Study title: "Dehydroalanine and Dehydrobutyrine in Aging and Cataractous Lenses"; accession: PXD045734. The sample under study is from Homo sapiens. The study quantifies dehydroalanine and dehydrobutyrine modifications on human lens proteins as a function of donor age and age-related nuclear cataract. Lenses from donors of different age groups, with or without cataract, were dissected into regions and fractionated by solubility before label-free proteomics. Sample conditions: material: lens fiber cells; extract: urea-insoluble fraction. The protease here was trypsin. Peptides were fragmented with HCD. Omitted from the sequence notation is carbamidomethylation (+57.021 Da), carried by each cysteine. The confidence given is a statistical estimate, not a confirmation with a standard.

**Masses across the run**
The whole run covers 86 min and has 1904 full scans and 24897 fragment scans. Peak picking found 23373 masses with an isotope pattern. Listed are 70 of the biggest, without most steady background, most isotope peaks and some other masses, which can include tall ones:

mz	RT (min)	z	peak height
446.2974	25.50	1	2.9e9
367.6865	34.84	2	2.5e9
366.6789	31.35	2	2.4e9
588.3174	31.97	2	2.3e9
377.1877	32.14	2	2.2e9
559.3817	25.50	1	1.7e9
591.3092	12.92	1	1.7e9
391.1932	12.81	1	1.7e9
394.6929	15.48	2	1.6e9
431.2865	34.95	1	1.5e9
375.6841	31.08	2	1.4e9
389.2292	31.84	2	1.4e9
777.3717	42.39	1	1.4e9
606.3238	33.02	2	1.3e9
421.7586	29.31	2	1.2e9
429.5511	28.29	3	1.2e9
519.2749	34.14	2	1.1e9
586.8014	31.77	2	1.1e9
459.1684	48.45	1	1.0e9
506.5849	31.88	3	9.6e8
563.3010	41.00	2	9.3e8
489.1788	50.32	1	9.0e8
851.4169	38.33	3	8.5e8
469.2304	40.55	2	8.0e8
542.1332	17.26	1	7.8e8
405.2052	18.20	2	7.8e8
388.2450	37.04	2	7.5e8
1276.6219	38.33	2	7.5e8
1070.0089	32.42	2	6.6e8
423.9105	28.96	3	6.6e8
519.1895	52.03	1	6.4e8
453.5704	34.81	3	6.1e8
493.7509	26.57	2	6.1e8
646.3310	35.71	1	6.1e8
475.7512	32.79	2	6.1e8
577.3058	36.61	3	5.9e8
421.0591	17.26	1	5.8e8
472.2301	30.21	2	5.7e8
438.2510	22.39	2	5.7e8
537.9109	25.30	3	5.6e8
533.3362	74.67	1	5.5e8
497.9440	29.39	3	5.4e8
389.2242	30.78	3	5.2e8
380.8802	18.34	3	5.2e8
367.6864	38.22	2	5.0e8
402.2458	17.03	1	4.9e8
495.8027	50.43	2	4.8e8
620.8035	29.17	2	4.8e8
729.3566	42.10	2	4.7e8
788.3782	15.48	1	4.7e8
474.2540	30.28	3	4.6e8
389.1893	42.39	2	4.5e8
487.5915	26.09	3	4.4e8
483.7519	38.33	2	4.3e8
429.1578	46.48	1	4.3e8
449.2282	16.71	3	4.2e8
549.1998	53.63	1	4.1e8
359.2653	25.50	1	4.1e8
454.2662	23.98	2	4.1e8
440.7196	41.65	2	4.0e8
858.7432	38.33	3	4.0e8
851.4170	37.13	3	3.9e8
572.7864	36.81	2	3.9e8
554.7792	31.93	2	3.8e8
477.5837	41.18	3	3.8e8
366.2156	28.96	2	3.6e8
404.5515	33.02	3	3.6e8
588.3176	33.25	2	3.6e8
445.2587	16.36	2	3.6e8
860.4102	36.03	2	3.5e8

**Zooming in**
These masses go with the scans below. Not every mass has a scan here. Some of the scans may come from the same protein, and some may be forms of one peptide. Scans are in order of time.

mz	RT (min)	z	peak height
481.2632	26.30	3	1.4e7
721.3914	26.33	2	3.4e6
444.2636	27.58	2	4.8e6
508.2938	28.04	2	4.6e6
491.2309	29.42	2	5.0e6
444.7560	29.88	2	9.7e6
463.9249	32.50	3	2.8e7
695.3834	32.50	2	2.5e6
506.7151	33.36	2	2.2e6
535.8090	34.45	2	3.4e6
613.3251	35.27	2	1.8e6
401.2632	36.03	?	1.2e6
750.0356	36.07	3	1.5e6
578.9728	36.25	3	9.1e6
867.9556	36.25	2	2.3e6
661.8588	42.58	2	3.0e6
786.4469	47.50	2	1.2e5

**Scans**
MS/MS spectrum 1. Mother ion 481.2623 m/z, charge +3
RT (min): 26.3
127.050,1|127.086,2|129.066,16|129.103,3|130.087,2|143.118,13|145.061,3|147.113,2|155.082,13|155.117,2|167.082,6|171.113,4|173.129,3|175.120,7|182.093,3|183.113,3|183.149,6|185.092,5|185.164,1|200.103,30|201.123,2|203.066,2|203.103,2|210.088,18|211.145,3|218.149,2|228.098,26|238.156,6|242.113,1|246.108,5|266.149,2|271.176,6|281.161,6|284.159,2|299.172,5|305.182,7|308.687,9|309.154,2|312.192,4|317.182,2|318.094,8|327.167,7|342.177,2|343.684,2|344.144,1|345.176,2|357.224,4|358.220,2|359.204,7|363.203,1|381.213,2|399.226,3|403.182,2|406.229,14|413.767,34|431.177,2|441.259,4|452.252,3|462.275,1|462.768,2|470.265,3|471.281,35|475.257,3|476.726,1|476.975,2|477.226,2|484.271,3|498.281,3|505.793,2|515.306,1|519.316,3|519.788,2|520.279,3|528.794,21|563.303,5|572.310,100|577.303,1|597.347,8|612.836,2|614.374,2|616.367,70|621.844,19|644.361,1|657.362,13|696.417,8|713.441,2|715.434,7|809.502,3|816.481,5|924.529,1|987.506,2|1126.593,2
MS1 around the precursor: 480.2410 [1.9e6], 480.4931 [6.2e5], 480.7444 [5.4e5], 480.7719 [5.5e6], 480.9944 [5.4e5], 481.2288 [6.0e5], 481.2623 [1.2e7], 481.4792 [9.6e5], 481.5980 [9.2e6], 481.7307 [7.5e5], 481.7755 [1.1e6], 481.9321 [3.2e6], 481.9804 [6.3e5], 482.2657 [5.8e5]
Peak annotations: {"572.310": "y10++", "471.281": "y8++", "413.767": "y7++", "200.103": "b3", "528.794": "y9++", "621.844": "y11++", "129.066": "b2", "657.362": "y12++", "143.118": "int. AV-CO", "696.417": "y6-NH3", "597.347": "y5-NH3", "318.094": "int. SN(+0.98)N(+0.98)", "175.120": "y1", "359.204": "y3", "281.161": "b4-H2O", "167.082": "int. PS-H2O", "271.176": "a4", "563.303": "y10-H2O++", "185.092": "int. PS", "299.172": "b4", "171.113": "int. AV", "357.224": "y6++", "498.281": "y4-NH3", "182.093": "b3-H2O", "809.502": "y7-NH3", "520.279": "y9-NH3++", "475.257": "parent-H2O+++", "614.374": "y5", "1126.593": "y10-NH3", "431.177": "int. SN(+0.98)N(+0.98)I", "462.768": "y8-NH3++", "519.788": "y9-H2O++", "342.177": "y3-NH3", "203.066": "int. SN(+0.98)", "612.836": "y11-H2O++", "713.441": "y6", "515.306": "y4", "924.529": "y8-NH3", "462.275": "y8-H2O++", "344.144": "int. N(+0.98)N(+0.98)I"}
Call: GAAVSN(+0.98)N(+0.98)IVVRPSR
Certainty: 0.99

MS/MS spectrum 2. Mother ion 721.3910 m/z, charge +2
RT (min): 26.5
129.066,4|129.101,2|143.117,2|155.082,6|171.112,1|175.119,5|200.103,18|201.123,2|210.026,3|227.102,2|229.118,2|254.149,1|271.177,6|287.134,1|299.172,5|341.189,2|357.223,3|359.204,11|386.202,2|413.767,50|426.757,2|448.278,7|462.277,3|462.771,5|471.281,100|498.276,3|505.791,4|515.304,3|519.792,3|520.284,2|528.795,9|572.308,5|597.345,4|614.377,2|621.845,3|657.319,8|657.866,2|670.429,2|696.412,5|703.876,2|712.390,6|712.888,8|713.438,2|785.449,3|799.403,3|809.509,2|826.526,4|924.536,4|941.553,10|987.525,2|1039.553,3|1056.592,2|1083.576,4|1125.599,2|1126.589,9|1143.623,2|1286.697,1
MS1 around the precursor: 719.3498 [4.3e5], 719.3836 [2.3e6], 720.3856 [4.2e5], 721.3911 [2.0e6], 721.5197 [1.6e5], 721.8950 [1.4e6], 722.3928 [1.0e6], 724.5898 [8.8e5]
Same neutral mass as scan 1, in a different charge state and at about the same time. Recurring here: that scan's y4, y5, y6, y7++, y8++, y9++, y10++ and y11++.
Peak annotations: {"471.281": "y8++", "413.767": "y7++", "200.103": "b3", "359.204": "y3", "941.553": "y8", "528.795": "y9++", "1126.589": "y10-NH3", "712.888": "parent-H2O++ 13C", "271.177": "a4", "712.390": "parent-H2O++", "175.119": "y1", "299.172": "b4", "572.308": "y10++", "462.771": "y8-NH3++", "696.412": "y6-NH3", "1083.576": "b11", "826.526": "y7", "129.066": "b2", "597.345": "y5-NH3", "621.845": "y11++", "462.277": "y8-H2O++", "1039.553": "y9-NH3", "519.792": "y9-H2O++", "515.304": "y4", "498.276": "y4-NH3", "1125.599": "y10-H2O", "1143.623": "y10", "713.438": "y6", "386.202": "b5", "614.377": "y5", "520.284": "y9-NH3++", "143.117": "int. AV-CO", "201.123": "int. N(+0.98)I-CO", "229.118": "int. N(+0.98)I", "171.112": "int. AV"}
Call: GAAVSN(+0.98)N(+0.98)IVVRPSR
Certainty: 0.99

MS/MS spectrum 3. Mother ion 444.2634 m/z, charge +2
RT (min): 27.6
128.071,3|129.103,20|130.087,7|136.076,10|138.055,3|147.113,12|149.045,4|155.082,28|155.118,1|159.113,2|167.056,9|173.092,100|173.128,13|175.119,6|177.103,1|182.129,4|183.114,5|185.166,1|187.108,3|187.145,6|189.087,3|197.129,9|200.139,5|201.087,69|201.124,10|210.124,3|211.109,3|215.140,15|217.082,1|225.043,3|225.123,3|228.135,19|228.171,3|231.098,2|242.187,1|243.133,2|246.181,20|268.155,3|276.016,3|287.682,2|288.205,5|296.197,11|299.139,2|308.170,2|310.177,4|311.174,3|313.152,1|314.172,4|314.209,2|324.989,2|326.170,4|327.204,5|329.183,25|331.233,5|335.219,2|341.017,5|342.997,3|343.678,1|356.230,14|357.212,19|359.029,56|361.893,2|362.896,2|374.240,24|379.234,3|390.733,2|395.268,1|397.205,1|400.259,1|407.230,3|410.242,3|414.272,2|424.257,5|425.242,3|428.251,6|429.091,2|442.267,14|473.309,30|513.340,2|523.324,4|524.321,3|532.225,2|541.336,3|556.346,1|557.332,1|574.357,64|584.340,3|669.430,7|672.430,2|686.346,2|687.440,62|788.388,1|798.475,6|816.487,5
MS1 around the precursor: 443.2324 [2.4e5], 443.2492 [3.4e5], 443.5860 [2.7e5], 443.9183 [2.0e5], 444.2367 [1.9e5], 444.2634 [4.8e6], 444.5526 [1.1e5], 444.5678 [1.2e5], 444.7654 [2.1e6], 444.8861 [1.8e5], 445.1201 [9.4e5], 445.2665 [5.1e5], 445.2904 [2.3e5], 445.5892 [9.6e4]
Peak annotations: {"173.092": "a2", "201.087": "b2", "574.357": "y5", "687.440": "y6", "473.309": "y4", "329.183": "int. TVQ", "374.240": "y3", "129.103": "y1-H2O", "246.181": "y2", "228.135": "int. VQ", "357.212": "y3-NH3", "215.140": "int. LT", "356.230": "y3-H2O", "442.267": "int. LTVQ", "173.128": "int. TV-CO", "147.113": "y1", "296.197": "int. LTV-H2O", "201.124": "int. TV", "197.129": "int. LT-H2O", "130.087": "y1-NH3", "669.430": "y6-H2O", "187.145": "int. LT-CO", "798.475": "y7-H2O", "428.251": "int. TVQV", "816.487": "y7", "200.139": "int. VQ-CO", "183.114": "int. TV-H2O", "327.204": "int. VQV", "314.172": "b3", "225.123": "int. EL-H2O", "228.171": "y2-H2O", "311.174": "int. TVQ-H2O", "287.682": "y5++", "335.219": "y6-H2O++", "314.209": "int. LTV", "243.133": "int. EL", "556.346": "y5-H2O", "397.205": "b4-H2O", "557.332": "y5-NH3"}
Call: AELTVQVK
Certainty: 0.99

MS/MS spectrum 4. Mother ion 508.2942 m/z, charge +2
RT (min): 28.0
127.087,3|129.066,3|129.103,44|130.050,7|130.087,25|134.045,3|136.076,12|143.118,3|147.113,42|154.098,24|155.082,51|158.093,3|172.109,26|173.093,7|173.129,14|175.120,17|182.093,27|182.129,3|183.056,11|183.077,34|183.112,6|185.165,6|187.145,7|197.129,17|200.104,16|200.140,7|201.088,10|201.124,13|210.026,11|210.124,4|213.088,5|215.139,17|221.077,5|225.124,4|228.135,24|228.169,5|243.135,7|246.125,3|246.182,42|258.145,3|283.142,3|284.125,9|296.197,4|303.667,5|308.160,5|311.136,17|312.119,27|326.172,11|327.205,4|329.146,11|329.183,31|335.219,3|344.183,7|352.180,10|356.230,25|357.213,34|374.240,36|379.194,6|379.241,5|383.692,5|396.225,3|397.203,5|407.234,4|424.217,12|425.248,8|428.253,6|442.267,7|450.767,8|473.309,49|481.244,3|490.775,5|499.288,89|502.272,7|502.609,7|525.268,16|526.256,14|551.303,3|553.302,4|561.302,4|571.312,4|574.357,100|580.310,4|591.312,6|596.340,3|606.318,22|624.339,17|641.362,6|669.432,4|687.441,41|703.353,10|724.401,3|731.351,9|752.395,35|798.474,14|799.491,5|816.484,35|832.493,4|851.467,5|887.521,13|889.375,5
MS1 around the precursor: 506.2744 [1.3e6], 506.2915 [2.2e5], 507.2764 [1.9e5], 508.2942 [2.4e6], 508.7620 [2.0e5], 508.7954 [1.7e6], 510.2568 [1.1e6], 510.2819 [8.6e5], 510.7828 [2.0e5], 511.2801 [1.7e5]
Relative to scan 3, the neutral mass is about 128.06 Da heavier. Shared peaks include that scan's y1, y2, y3, y4, y5, y6 and y7. Shifted by that mass: that scan's b2 to 329.146 (b3 here).
Peak annotations: {"574.357": "y5", "499.288": "parent-H2O++", "473.309": "y4", "129.103": "y1-H2O", "246.182": "y2", "147.113": "y1", "687.441": "y6", "374.240": "y3", "752.395": "b7-H2O", "816.484": "y7", "183.077": "b2-NH3", "357.213": "y3-NH3", "329.183": "int. TVQ", "182.093": "b2-H2O", "312.119": "b3-NH3", "172.109": "a2", "356.230": "y3-H2O", "130.087": "y1-NH3", "228.135": "int. VQ", "215.139": "int. LT", "197.129": "int. LT-H2O", "311.136": "b3-H2O", "624.339": "b6-H2O", "200.104": "b2", "525.268": "b5-H2O", "173.129": "int. TV-CO", "798.474": "y7-H2O", "526.256": "b5-NH3", "887.521": "y8", "201.124": "int. TV", "424.217": "b4-H2O", "329.146": "b3", "326.172": "int. ELT-H2O", "201.088": "int. AE", "344.183": "int. ELT", "442.267": "int. LTVQ", "200.140": "int. VQ-CO", "187.145": "int. LT-CO", "173.093": "int. AE-CO", "243.135": "int. EL", "428.253": "int. TVQV", "183.112": "int. TV-H2O", "228.169": "y2-H2O", "851.467": "b8-H2O", "669.432": "y6-H2O", "327.205": "int. VQV", "225.124": "int. EL-H2O", "335.219": "y6-H2O++"}
Call: QAELTVQVK
Certainty: 0.99

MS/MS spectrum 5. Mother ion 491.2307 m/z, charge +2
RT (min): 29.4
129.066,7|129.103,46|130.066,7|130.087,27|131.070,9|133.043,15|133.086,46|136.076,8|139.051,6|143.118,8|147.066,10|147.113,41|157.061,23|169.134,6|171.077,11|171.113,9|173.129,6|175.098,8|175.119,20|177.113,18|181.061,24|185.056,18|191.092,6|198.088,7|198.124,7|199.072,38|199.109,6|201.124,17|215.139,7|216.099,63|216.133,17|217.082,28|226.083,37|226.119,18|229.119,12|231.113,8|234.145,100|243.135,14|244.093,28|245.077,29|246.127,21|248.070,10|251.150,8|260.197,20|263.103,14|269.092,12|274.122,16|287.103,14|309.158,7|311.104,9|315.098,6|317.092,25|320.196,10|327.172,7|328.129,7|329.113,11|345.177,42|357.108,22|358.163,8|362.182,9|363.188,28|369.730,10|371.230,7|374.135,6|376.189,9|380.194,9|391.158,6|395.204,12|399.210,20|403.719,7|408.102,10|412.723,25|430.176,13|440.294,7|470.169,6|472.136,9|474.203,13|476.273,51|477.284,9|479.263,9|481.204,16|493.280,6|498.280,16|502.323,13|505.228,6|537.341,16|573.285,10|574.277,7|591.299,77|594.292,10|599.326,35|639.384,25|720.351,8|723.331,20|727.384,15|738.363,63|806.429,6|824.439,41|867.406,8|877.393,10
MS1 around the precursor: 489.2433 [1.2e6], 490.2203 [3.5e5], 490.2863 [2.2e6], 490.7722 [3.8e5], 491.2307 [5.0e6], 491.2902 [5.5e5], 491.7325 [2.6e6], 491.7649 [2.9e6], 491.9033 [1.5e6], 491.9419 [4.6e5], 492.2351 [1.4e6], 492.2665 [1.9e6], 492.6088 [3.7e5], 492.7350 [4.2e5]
Peak annotations: {"234.145": "y2", "591.299": "y5", "216.099": "a2", "738.363": "y6", "476.273": "y4", "129.103": "y1-H2O", "345.177": "y3-H2O", "147.113": "y1", "226.083": "b2-H2O", "363.188": "y3", "244.093": "b2", "130.087": "y1-NH3", "216.133": "y2-H2O", "573.285": "y5-H2O", "376.189": "int. FN(+0.98)L", "358.163": "int. N(+0.98)LE", "867.406": "y7", "720.351": "y6-H2O", "574.277": "y5-NH3", "505.228": "int. EFN(+0.98)L", "391.158": "b3", "374.135": "b3-NH3"}
Call: NEFN(+0.98)LESK
Certainty: 0.99

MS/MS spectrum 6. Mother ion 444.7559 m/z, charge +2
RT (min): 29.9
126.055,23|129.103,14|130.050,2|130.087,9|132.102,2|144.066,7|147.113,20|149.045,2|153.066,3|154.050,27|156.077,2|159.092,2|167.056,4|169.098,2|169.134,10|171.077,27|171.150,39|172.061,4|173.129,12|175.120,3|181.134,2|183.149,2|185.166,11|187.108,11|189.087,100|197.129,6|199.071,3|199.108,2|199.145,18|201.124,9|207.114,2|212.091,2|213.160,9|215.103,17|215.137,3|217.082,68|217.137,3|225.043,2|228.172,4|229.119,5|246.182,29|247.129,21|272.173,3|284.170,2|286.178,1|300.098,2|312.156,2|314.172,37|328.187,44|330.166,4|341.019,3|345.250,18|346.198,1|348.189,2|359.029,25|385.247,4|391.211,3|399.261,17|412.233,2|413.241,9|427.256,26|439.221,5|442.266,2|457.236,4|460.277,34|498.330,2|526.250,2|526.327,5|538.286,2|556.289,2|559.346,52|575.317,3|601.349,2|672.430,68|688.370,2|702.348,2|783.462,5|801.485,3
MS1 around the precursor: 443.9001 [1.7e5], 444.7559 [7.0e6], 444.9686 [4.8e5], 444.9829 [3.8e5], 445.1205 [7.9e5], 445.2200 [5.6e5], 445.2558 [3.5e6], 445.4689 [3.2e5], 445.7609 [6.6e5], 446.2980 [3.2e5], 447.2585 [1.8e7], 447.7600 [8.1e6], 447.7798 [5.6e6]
Peak annotations: {"189.087": "a2", "672.430": "y6", "217.082": "b2", "559.346": "y5", "328.187": "int. IVD", "171.150": "int. VV-CO", "314.172": "int. VDV", "460.277": "y4", "246.182": "y2", "427.256": "int. IVDV", "147.113": "y1", "345.250": "y3", "199.145": "int. VV", "215.103": "int. VD", "129.103": "y1-H2O", "185.166": "int. IV-CO", "187.108": "int. VD-CO", "213.160": "int. IV", "130.087": "y1-NH3", "413.241": "int. VDVV", "783.462": "y7-H2O", "330.166": "b3", "228.172": "y2-H2O", "199.071": "b2-H2O", "526.250": "b5-H2O", "312.156": "b3-H2O", "442.266": "y4-H2O"}
Call: SEIVDVVK
Certainty: 0.99

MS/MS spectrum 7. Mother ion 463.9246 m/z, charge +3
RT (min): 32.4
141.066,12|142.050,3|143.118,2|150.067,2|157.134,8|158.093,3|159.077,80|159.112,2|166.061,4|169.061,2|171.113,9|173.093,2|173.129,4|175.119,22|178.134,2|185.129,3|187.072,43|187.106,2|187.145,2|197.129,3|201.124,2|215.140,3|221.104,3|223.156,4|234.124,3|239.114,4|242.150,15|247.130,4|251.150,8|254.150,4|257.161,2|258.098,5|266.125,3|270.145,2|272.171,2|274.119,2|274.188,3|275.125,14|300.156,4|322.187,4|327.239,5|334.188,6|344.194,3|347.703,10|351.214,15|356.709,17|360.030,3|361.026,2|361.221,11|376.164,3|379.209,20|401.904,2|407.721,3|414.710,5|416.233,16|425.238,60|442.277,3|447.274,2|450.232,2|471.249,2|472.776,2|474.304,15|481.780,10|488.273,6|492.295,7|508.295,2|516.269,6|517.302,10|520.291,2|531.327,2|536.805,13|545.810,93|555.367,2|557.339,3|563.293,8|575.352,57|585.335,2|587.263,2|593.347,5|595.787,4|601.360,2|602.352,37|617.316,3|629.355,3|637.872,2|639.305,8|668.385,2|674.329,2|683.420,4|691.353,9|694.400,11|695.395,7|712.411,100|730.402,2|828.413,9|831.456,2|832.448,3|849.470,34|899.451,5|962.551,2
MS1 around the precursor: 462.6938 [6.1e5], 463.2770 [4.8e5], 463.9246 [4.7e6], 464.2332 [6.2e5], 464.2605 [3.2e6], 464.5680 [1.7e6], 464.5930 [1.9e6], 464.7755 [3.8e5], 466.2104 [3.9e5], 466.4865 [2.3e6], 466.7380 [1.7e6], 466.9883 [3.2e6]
Peak annotations: {"712.411": "y6", "545.810": "y10++", "159.077": "a2", "425.238": "y7++", "575.352": "y5", "187.072": "b2", "602.352": "y11++", "849.470": "y7", "175.119": "y1", "379.209": "int. GAIH", "356.709": "y6++", "416.233": "y7-H2O++", "474.304": "y4", "242.150": "int. ALG", "275.125": "int. HH", "536.805": "y10-H2O++", "361.221": "y3", "694.400": "y6-H2O", "347.703": "y6-H2O++", "517.302": "y9++", "481.780": "y8++", "171.113": "int. LG", "157.134": "int. AL-CO", "251.150": "int. IH", "593.347": "y11-H2O++", "173.129": "int. IS-CO", "322.187": "int. AIH", "223.156": "int. IH-CO", "239.114": "int. HT", "247.130": "int. HH-CO", "300.156": "b3", "557.339": "y5-H2O", "158.093": "y1-NH3", "344.194": "y3-NH3", "274.188": "y2", "221.104": "int. HT-H2O", "215.140": "int. TI", "197.129": "int. TI-H2O", "629.355": "y12-NH3++", "832.448": "y7-NH3", "185.129": "int. AL", "401.904": "y11+++", "962.551": "y8", "201.124": "int. IS", "472.776": "y8-H2O++", "143.118": "int. LG-CO", "257.161": "y2-NH3", "831.456": "y7-H2O", "187.106": "int. SV", "508.295": "y9-H2O++", "159.112": "int. SV-CO", "169.061": "b2-H2O", "637.872": "y12++", "187.145": "int. TI-CO"}
Call: N(+0.98)ALGAIHHTISVR
Certainty: 0.99

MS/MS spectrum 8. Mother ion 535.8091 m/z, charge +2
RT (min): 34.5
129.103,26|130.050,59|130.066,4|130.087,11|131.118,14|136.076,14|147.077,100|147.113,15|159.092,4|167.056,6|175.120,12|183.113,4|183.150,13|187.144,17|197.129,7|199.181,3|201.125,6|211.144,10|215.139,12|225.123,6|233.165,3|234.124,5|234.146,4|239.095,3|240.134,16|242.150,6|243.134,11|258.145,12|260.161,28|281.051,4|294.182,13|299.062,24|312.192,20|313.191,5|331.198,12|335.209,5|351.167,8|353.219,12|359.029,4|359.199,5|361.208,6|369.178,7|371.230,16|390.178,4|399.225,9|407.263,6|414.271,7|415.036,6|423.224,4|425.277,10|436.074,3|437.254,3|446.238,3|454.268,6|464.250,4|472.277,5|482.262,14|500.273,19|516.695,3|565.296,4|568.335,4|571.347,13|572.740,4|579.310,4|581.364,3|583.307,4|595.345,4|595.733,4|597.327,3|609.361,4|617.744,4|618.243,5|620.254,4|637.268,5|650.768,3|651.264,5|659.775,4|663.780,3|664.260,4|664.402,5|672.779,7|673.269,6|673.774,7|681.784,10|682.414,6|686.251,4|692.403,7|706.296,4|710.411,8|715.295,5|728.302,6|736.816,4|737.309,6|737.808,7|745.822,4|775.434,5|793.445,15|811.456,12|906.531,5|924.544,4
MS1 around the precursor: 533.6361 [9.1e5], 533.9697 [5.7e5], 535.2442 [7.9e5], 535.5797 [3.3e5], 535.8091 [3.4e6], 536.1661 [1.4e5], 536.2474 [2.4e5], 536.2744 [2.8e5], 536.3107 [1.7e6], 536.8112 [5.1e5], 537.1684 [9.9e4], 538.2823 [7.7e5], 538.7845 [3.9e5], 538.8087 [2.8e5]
Peak annotations: {"147.077": "y1", "130.050": "y1-NH3", "260.161": "y2", "312.192": "int. PIT", "500.273": "b4", "187.144": "int. IT-CO", "240.134": "b2-H2O", "371.230": "b3", "793.445": "b7-H2O", "482.262": "b4-H2O", "183.150": "int. PI-CO", "294.182": "int. PIT-H2O", "571.347": "y5", "353.219": "b3-H2O", "215.139": "int. IT", "258.145": "b2", "811.456": "b7", "243.134": "y2-NH3", "211.144": "int. PI", "425.277": "int. PITL", "710.411": "b6", "692.403": "b6-H2O", "197.129": "int. IT-H2O", "682.414": "a6", "361.208": "y3", "242.150": "y2-H2O", "472.277": "a4", "906.531": "b8-H2O", "579.310": "b5-H2O", "924.544": "b8", "597.327": "b5"}
Call: EKLEPITLQ
Certainty: 0.99

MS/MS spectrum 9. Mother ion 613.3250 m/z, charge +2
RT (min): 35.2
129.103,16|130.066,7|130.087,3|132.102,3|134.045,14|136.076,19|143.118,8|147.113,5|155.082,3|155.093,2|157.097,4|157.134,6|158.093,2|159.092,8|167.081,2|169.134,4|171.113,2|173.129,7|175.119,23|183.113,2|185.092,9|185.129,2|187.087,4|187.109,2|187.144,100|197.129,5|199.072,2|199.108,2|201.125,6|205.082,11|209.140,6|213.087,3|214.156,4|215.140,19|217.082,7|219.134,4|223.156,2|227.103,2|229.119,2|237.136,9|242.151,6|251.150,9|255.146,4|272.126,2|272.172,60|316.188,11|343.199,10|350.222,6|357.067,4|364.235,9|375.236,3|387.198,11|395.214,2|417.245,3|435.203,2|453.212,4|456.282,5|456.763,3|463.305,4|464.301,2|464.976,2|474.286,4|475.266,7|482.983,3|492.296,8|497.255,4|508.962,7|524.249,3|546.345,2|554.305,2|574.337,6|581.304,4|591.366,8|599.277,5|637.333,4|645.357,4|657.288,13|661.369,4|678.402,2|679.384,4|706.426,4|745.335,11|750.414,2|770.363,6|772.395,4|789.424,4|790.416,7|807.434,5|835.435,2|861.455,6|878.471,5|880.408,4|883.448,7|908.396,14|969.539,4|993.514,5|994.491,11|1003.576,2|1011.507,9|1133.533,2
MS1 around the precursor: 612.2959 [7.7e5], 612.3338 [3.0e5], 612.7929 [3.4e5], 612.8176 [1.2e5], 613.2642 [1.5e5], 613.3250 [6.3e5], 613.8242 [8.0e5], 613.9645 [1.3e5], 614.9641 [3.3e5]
Peak annotations: {"187.144": "a2", "215.140": "b2", "134.045": "y1", "657.288": "y6", "205.082": "y2", "994.491": "y9-NH3", "343.199": "b3", "364.235": "int. IIH", "1011.507": "y9", "492.296": "int. QIIH", "883.448": "y8", "770.363": "y7", "350.222": "int. IHV", "197.129": "b2-H2O", "456.282": "b4", "463.305": "int. IIHV", "497.255": "y9-H2O++", "706.426": "b6", "453.212": "int. HVSE"}
Call: TLQIIHVSEAD
Certainty: 0.99

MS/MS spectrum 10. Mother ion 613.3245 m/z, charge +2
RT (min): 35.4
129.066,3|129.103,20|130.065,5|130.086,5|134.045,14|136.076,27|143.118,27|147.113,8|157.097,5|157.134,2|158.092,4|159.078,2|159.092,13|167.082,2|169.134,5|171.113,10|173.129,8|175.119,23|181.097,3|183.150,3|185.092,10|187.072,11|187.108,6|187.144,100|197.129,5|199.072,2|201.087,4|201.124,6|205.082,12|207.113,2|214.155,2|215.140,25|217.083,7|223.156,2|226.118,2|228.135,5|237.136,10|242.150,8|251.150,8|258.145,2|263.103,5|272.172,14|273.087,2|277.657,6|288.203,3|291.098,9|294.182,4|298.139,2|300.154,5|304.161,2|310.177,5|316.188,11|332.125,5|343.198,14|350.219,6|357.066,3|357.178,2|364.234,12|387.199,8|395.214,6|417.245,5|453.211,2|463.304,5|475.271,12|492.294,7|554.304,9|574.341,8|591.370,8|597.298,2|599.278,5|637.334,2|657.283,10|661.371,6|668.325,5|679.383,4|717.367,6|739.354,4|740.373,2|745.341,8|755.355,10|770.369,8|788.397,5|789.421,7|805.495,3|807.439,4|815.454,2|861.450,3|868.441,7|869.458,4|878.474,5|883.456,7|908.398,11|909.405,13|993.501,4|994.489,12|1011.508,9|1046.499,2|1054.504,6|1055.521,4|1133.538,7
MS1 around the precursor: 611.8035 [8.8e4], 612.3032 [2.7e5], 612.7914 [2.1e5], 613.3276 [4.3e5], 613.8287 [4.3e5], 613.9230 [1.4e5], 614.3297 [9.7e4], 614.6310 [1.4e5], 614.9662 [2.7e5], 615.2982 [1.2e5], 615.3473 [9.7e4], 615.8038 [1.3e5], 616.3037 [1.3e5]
The same precursor as scan 9 and at about the same time. The peaks in common include that scan's b2, b3, y1, y2, y6, y7, y8 and y9.
Peak annotations: {"187.144": "a2", "215.140": "b2", "134.045": "y1", "343.198": "b3", "205.082": "y2", "994.489": "y9-NH3", "364.234": "int. IIH", "187.072": "y2-H2O", "657.283": "y6", "1011.508": "y9", "770.369": "y7", "883.456": "y8", "492.294": "int. QIIH", "350.219": "int. IHV", "463.304": "int. IIHV", "197.129": "b2-H2O", "993.501": "y9-H2O", "805.495": "b7", "453.211": "int. HVSE"}
Call: TLQIIHVSEAD
Certainty: 0.99

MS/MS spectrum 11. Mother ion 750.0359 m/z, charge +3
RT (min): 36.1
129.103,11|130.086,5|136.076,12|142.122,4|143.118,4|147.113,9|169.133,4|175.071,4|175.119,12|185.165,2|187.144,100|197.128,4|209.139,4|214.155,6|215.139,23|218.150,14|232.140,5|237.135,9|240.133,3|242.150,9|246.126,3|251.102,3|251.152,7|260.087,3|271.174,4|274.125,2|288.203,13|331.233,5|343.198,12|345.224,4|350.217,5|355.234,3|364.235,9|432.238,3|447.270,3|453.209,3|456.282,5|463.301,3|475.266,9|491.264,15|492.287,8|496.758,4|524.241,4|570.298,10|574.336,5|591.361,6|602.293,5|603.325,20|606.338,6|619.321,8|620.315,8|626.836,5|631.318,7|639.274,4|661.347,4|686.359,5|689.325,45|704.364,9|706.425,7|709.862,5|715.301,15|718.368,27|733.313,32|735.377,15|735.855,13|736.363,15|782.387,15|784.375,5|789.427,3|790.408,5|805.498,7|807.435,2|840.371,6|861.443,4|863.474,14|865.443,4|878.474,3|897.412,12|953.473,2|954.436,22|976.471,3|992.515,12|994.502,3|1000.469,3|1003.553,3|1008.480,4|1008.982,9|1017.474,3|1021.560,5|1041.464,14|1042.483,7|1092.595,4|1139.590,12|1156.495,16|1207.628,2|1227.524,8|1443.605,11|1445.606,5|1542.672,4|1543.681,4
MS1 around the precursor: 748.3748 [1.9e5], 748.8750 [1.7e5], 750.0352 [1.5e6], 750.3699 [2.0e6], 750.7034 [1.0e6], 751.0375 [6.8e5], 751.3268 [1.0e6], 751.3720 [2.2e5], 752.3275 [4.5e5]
Relative to scan 9, this peptide measures about 1022.45 Da heavier. The peaks in common include scan 9's b2, b3, b4 and b6. Shifted by that mass: scan 9's y1 to 1156.495 (y10 here), y2 to 1227.524 (y11 here).
Peak annotations: {"187.144": "a2", "215.139": "b2", "954.436": "y8", "1156.495": "y10", "782.387": "y6", "491.264": "y4", "218.150": "y2", "1041.464": "y9", "136.076": "imm(Y)", "897.412": "y7", "343.198": "b3", "1443.605": "y13", "129.103": "y1-H2O", "1008.982": "y18-NH3++", "147.113": "y1", "242.150": "int. LQ", "364.235": "int. IIH", "237.135": "int. HV", "619.321": "y5", "1227.524": "y11", "706.425": "b6", "1042.483": "b19-H2O++", "251.152": "int. IH", "805.498": "b7", "840.371": "y15++", "214.155": "int. LQ-CO", "602.293": "y5-NH3", "1021.560": "b9", "130.086": "y1-NH3", "331.233": "y3", "456.282": "b4", "350.217": "int. IHV", "197.128": "b2-H2O", "1008.480": "y18-H2O++", "1543.681": "y14 13C", "1092.595": "b10", "1542.672": "y14", "209.139": "int. HV-CO", "246.126": "int. CI-CO", "1017.474": "y18++", "1003.553": "b9-H2O", "260.087": "int. DSG", "463.301": "int. IIHV", "355.234": "int. LQI", "453.209": "int. HVSE", "1207.628": "b11", "274.125": "int. CI"}
Call: TLQIIHVSEADSGN(+0.98)YQCIAK
Certainty: 0.99

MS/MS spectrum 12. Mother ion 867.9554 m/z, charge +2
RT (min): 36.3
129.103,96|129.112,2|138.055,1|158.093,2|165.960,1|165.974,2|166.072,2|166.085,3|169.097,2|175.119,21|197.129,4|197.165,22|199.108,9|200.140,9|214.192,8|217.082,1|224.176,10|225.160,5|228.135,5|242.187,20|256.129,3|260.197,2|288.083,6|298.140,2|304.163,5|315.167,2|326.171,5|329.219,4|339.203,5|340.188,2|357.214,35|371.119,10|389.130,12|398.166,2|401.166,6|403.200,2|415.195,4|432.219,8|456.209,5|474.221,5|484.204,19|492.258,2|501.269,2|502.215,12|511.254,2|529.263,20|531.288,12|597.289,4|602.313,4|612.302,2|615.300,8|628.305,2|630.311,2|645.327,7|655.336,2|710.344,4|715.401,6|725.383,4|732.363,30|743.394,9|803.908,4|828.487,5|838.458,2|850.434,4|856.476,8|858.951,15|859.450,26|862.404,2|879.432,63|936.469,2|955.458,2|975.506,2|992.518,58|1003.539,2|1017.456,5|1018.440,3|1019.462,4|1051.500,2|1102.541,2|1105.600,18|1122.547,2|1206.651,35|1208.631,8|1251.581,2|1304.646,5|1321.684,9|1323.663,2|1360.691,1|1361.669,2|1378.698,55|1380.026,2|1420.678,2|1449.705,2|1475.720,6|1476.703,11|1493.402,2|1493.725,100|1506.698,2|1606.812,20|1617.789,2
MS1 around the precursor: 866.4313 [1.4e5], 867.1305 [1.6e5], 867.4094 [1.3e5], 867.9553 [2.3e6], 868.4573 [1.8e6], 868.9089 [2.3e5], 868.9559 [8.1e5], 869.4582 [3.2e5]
Peak annotations: {"1493.725": "y13", "879.432": "y7", "992.518": "y8", "1378.698": "y12", "357.214": "b3", "1206.651": "y10", "732.363": "y6", "859.450": "parent-NH3++", "175.119": "y1", "529.263": "b5", "1606.812": "y14", "242.187": "b2", "1105.600": "y9", "858.951": "parent-H2O++", "389.130": "int. DGDT", "531.288": "y4", "1476.703": "y13-NH3", "224.176": "b2-H2O", "743.394": "b7", "1321.684": "y11", "200.140": "int. VQ-CO", "432.219": "y3", "856.476": "b8", "214.192": "a2", "645.327": "y5", "1475.720": "y13-H2O", "401.166": "int. IDGD", "715.401": "a7", "288.083": "int. DGD", "225.160": "b2-NH3", "339.203": "b3-H2O", "304.163": "y2", "1304.646": "y11-NH3", "828.487": "a8", "228.135": "int. VQ", "415.195": "y3-NH3", "329.219": "a3", "803.908": "y14++", "725.383": "b7-H2O", "602.313": "a6", "340.188": "b3-NH3", "862.404": "y7-NH3", "158.093": "y1-NH3", "501.269": "a5", "630.311": "b6", "511.254": "b5-H2O", "1003.539": "b9", "628.305": "y5-NH3", "612.302": "b6-H2O", "1361.669": "y12-NH3", "1360.691": "y12-H2O", "217.082": "int. DT"}
Call: KIDGDTIIFSNVQER
Certainty: 0.99

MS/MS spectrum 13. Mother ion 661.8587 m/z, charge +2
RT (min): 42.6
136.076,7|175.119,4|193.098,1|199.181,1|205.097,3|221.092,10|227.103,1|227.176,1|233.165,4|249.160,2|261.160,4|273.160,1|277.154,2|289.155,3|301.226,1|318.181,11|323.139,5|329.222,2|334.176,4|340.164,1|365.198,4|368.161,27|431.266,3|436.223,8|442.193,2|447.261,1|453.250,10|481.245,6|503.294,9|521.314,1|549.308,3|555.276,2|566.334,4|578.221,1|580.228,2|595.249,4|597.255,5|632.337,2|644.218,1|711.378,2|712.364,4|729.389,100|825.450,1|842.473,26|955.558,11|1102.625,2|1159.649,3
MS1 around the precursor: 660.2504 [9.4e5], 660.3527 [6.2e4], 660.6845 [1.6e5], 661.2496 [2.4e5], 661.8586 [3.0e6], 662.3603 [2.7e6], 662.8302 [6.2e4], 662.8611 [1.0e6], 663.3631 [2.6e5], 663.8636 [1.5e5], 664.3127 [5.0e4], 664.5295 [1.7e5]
Peak annotations: {"729.389": "y6", "368.161": "b3", "842.473": "y7", "318.181": "int. GFL", "955.558": "y8", "221.092": "b2", "453.250": "a4", "503.294": "y4", "136.076": "imm(Y)", "481.245": "b4", "365.198": "y6++", "175.119": "y1", "712.364": "y6-NH3", "233.165": "int. FL-CO", "261.160": "int. FL", "1159.649": "y10", "431.266": "int. GFLL", "205.097": "int. GF", "442.193": "int. PESQ", "632.337": "y5", "711.378": "y6-H2O", "555.276": "int. PESQI", "1102.625": "y9", "227.176": "int. LL", "227.103": "int. PE", "340.164": "a3", "825.450": "y7-NH3", "199.181": "int. LL-CO", "193.098": "a2"}
Call: YGFLLPESQIR
Certainty: 0.99

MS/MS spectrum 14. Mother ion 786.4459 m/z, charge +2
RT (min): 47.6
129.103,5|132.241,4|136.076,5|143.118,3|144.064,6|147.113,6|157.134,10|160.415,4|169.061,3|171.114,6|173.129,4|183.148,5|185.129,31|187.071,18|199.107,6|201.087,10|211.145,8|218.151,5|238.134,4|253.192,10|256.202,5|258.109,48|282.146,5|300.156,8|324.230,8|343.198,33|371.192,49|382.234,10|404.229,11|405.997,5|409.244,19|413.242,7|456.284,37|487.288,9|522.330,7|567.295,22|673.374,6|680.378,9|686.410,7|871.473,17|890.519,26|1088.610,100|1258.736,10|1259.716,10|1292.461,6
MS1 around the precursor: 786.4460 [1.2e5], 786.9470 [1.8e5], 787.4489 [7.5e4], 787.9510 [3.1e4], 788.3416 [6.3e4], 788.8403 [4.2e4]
Peak annotations: {"1088.610": "y9", "371.192": "b4", "258.109": "int. AEG", "343.198": "a4", "185.129": "b2", "890.519": "y7", "567.295": "y4", "409.244": "int. LPTP", "187.071": "int. EG", "404.229": "y3", "157.134": "a2", "1258.736": "y11", "201.087": "int. AE", "680.378": "y5", "487.288": "y8-H2O++", "324.230": "int. PII", "211.145": "int. LP", "300.156": "int. EGL", "522.330": "int. PTPII", "147.113": "y1", "673.374": "int. PIIYW", "199.107": "int. PT", "171.114": "int. GL", "183.148": "int. LP-CO", "129.103": "y1-H2O", "282.146": "int. EGL-H2O", "218.151": "y2", "136.076": "imm(Y)", "169.061": "int. EG-H2O", "143.118": "int. GL-CO"}
Call: IAEGLPTPIIYWAK
Certainty: 0.99

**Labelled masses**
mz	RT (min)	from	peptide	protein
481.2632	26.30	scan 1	GAAVSN(+0.98)N(+0.98)IVVRPSR	NRCAM
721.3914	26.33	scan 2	GAAVSN(+0.98)N(+0.98)IVVRPSR	NRCAM
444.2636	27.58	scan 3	AELTVQVK	PVR
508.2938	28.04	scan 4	QAELTVQVK	PVR
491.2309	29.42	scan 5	NEFN(+0.98)LESK	RAB11B (or a close relative)
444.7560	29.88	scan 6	SEIVDVVK	ATP8A2
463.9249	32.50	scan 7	N(+0.98)ALGAIHHTISVR	NRCAM
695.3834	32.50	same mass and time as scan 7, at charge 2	N(+0.98)ALGAIHHTISVR	NRCAM
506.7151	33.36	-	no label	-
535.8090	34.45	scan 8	EKLEPITLQ	NRCAM
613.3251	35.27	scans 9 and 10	TLQIIHVSEAD	NRCAM
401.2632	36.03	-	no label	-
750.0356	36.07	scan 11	TLQIIHVSEADSGN(+0.98)YQCIAK	NRCAM
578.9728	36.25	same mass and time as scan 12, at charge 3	KIDGDTIIFSNVQER	NRCAM
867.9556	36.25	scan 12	KIDGDTIIFSNVQER	NRCAM
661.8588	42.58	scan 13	YGFLLPESQIR	CPB1
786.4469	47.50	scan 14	IAEGLPTPIIYWAK	NRCAM

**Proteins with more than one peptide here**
- Scans 1, 2, 7, 8, 9, 10, 11, 12 and 14: 7 peptides of Neuronal cell adhesion molecule (NRCAM, Q92823). These scans cover residues 130-143, 150-158, 293-306, 324-356 and 411-425 of its 1304 residues.
- Scans 3 and 4: 2 peptides of Poliovirus receptor (PVR, P15151). These scans cover residues 322-330 of its 417 residues.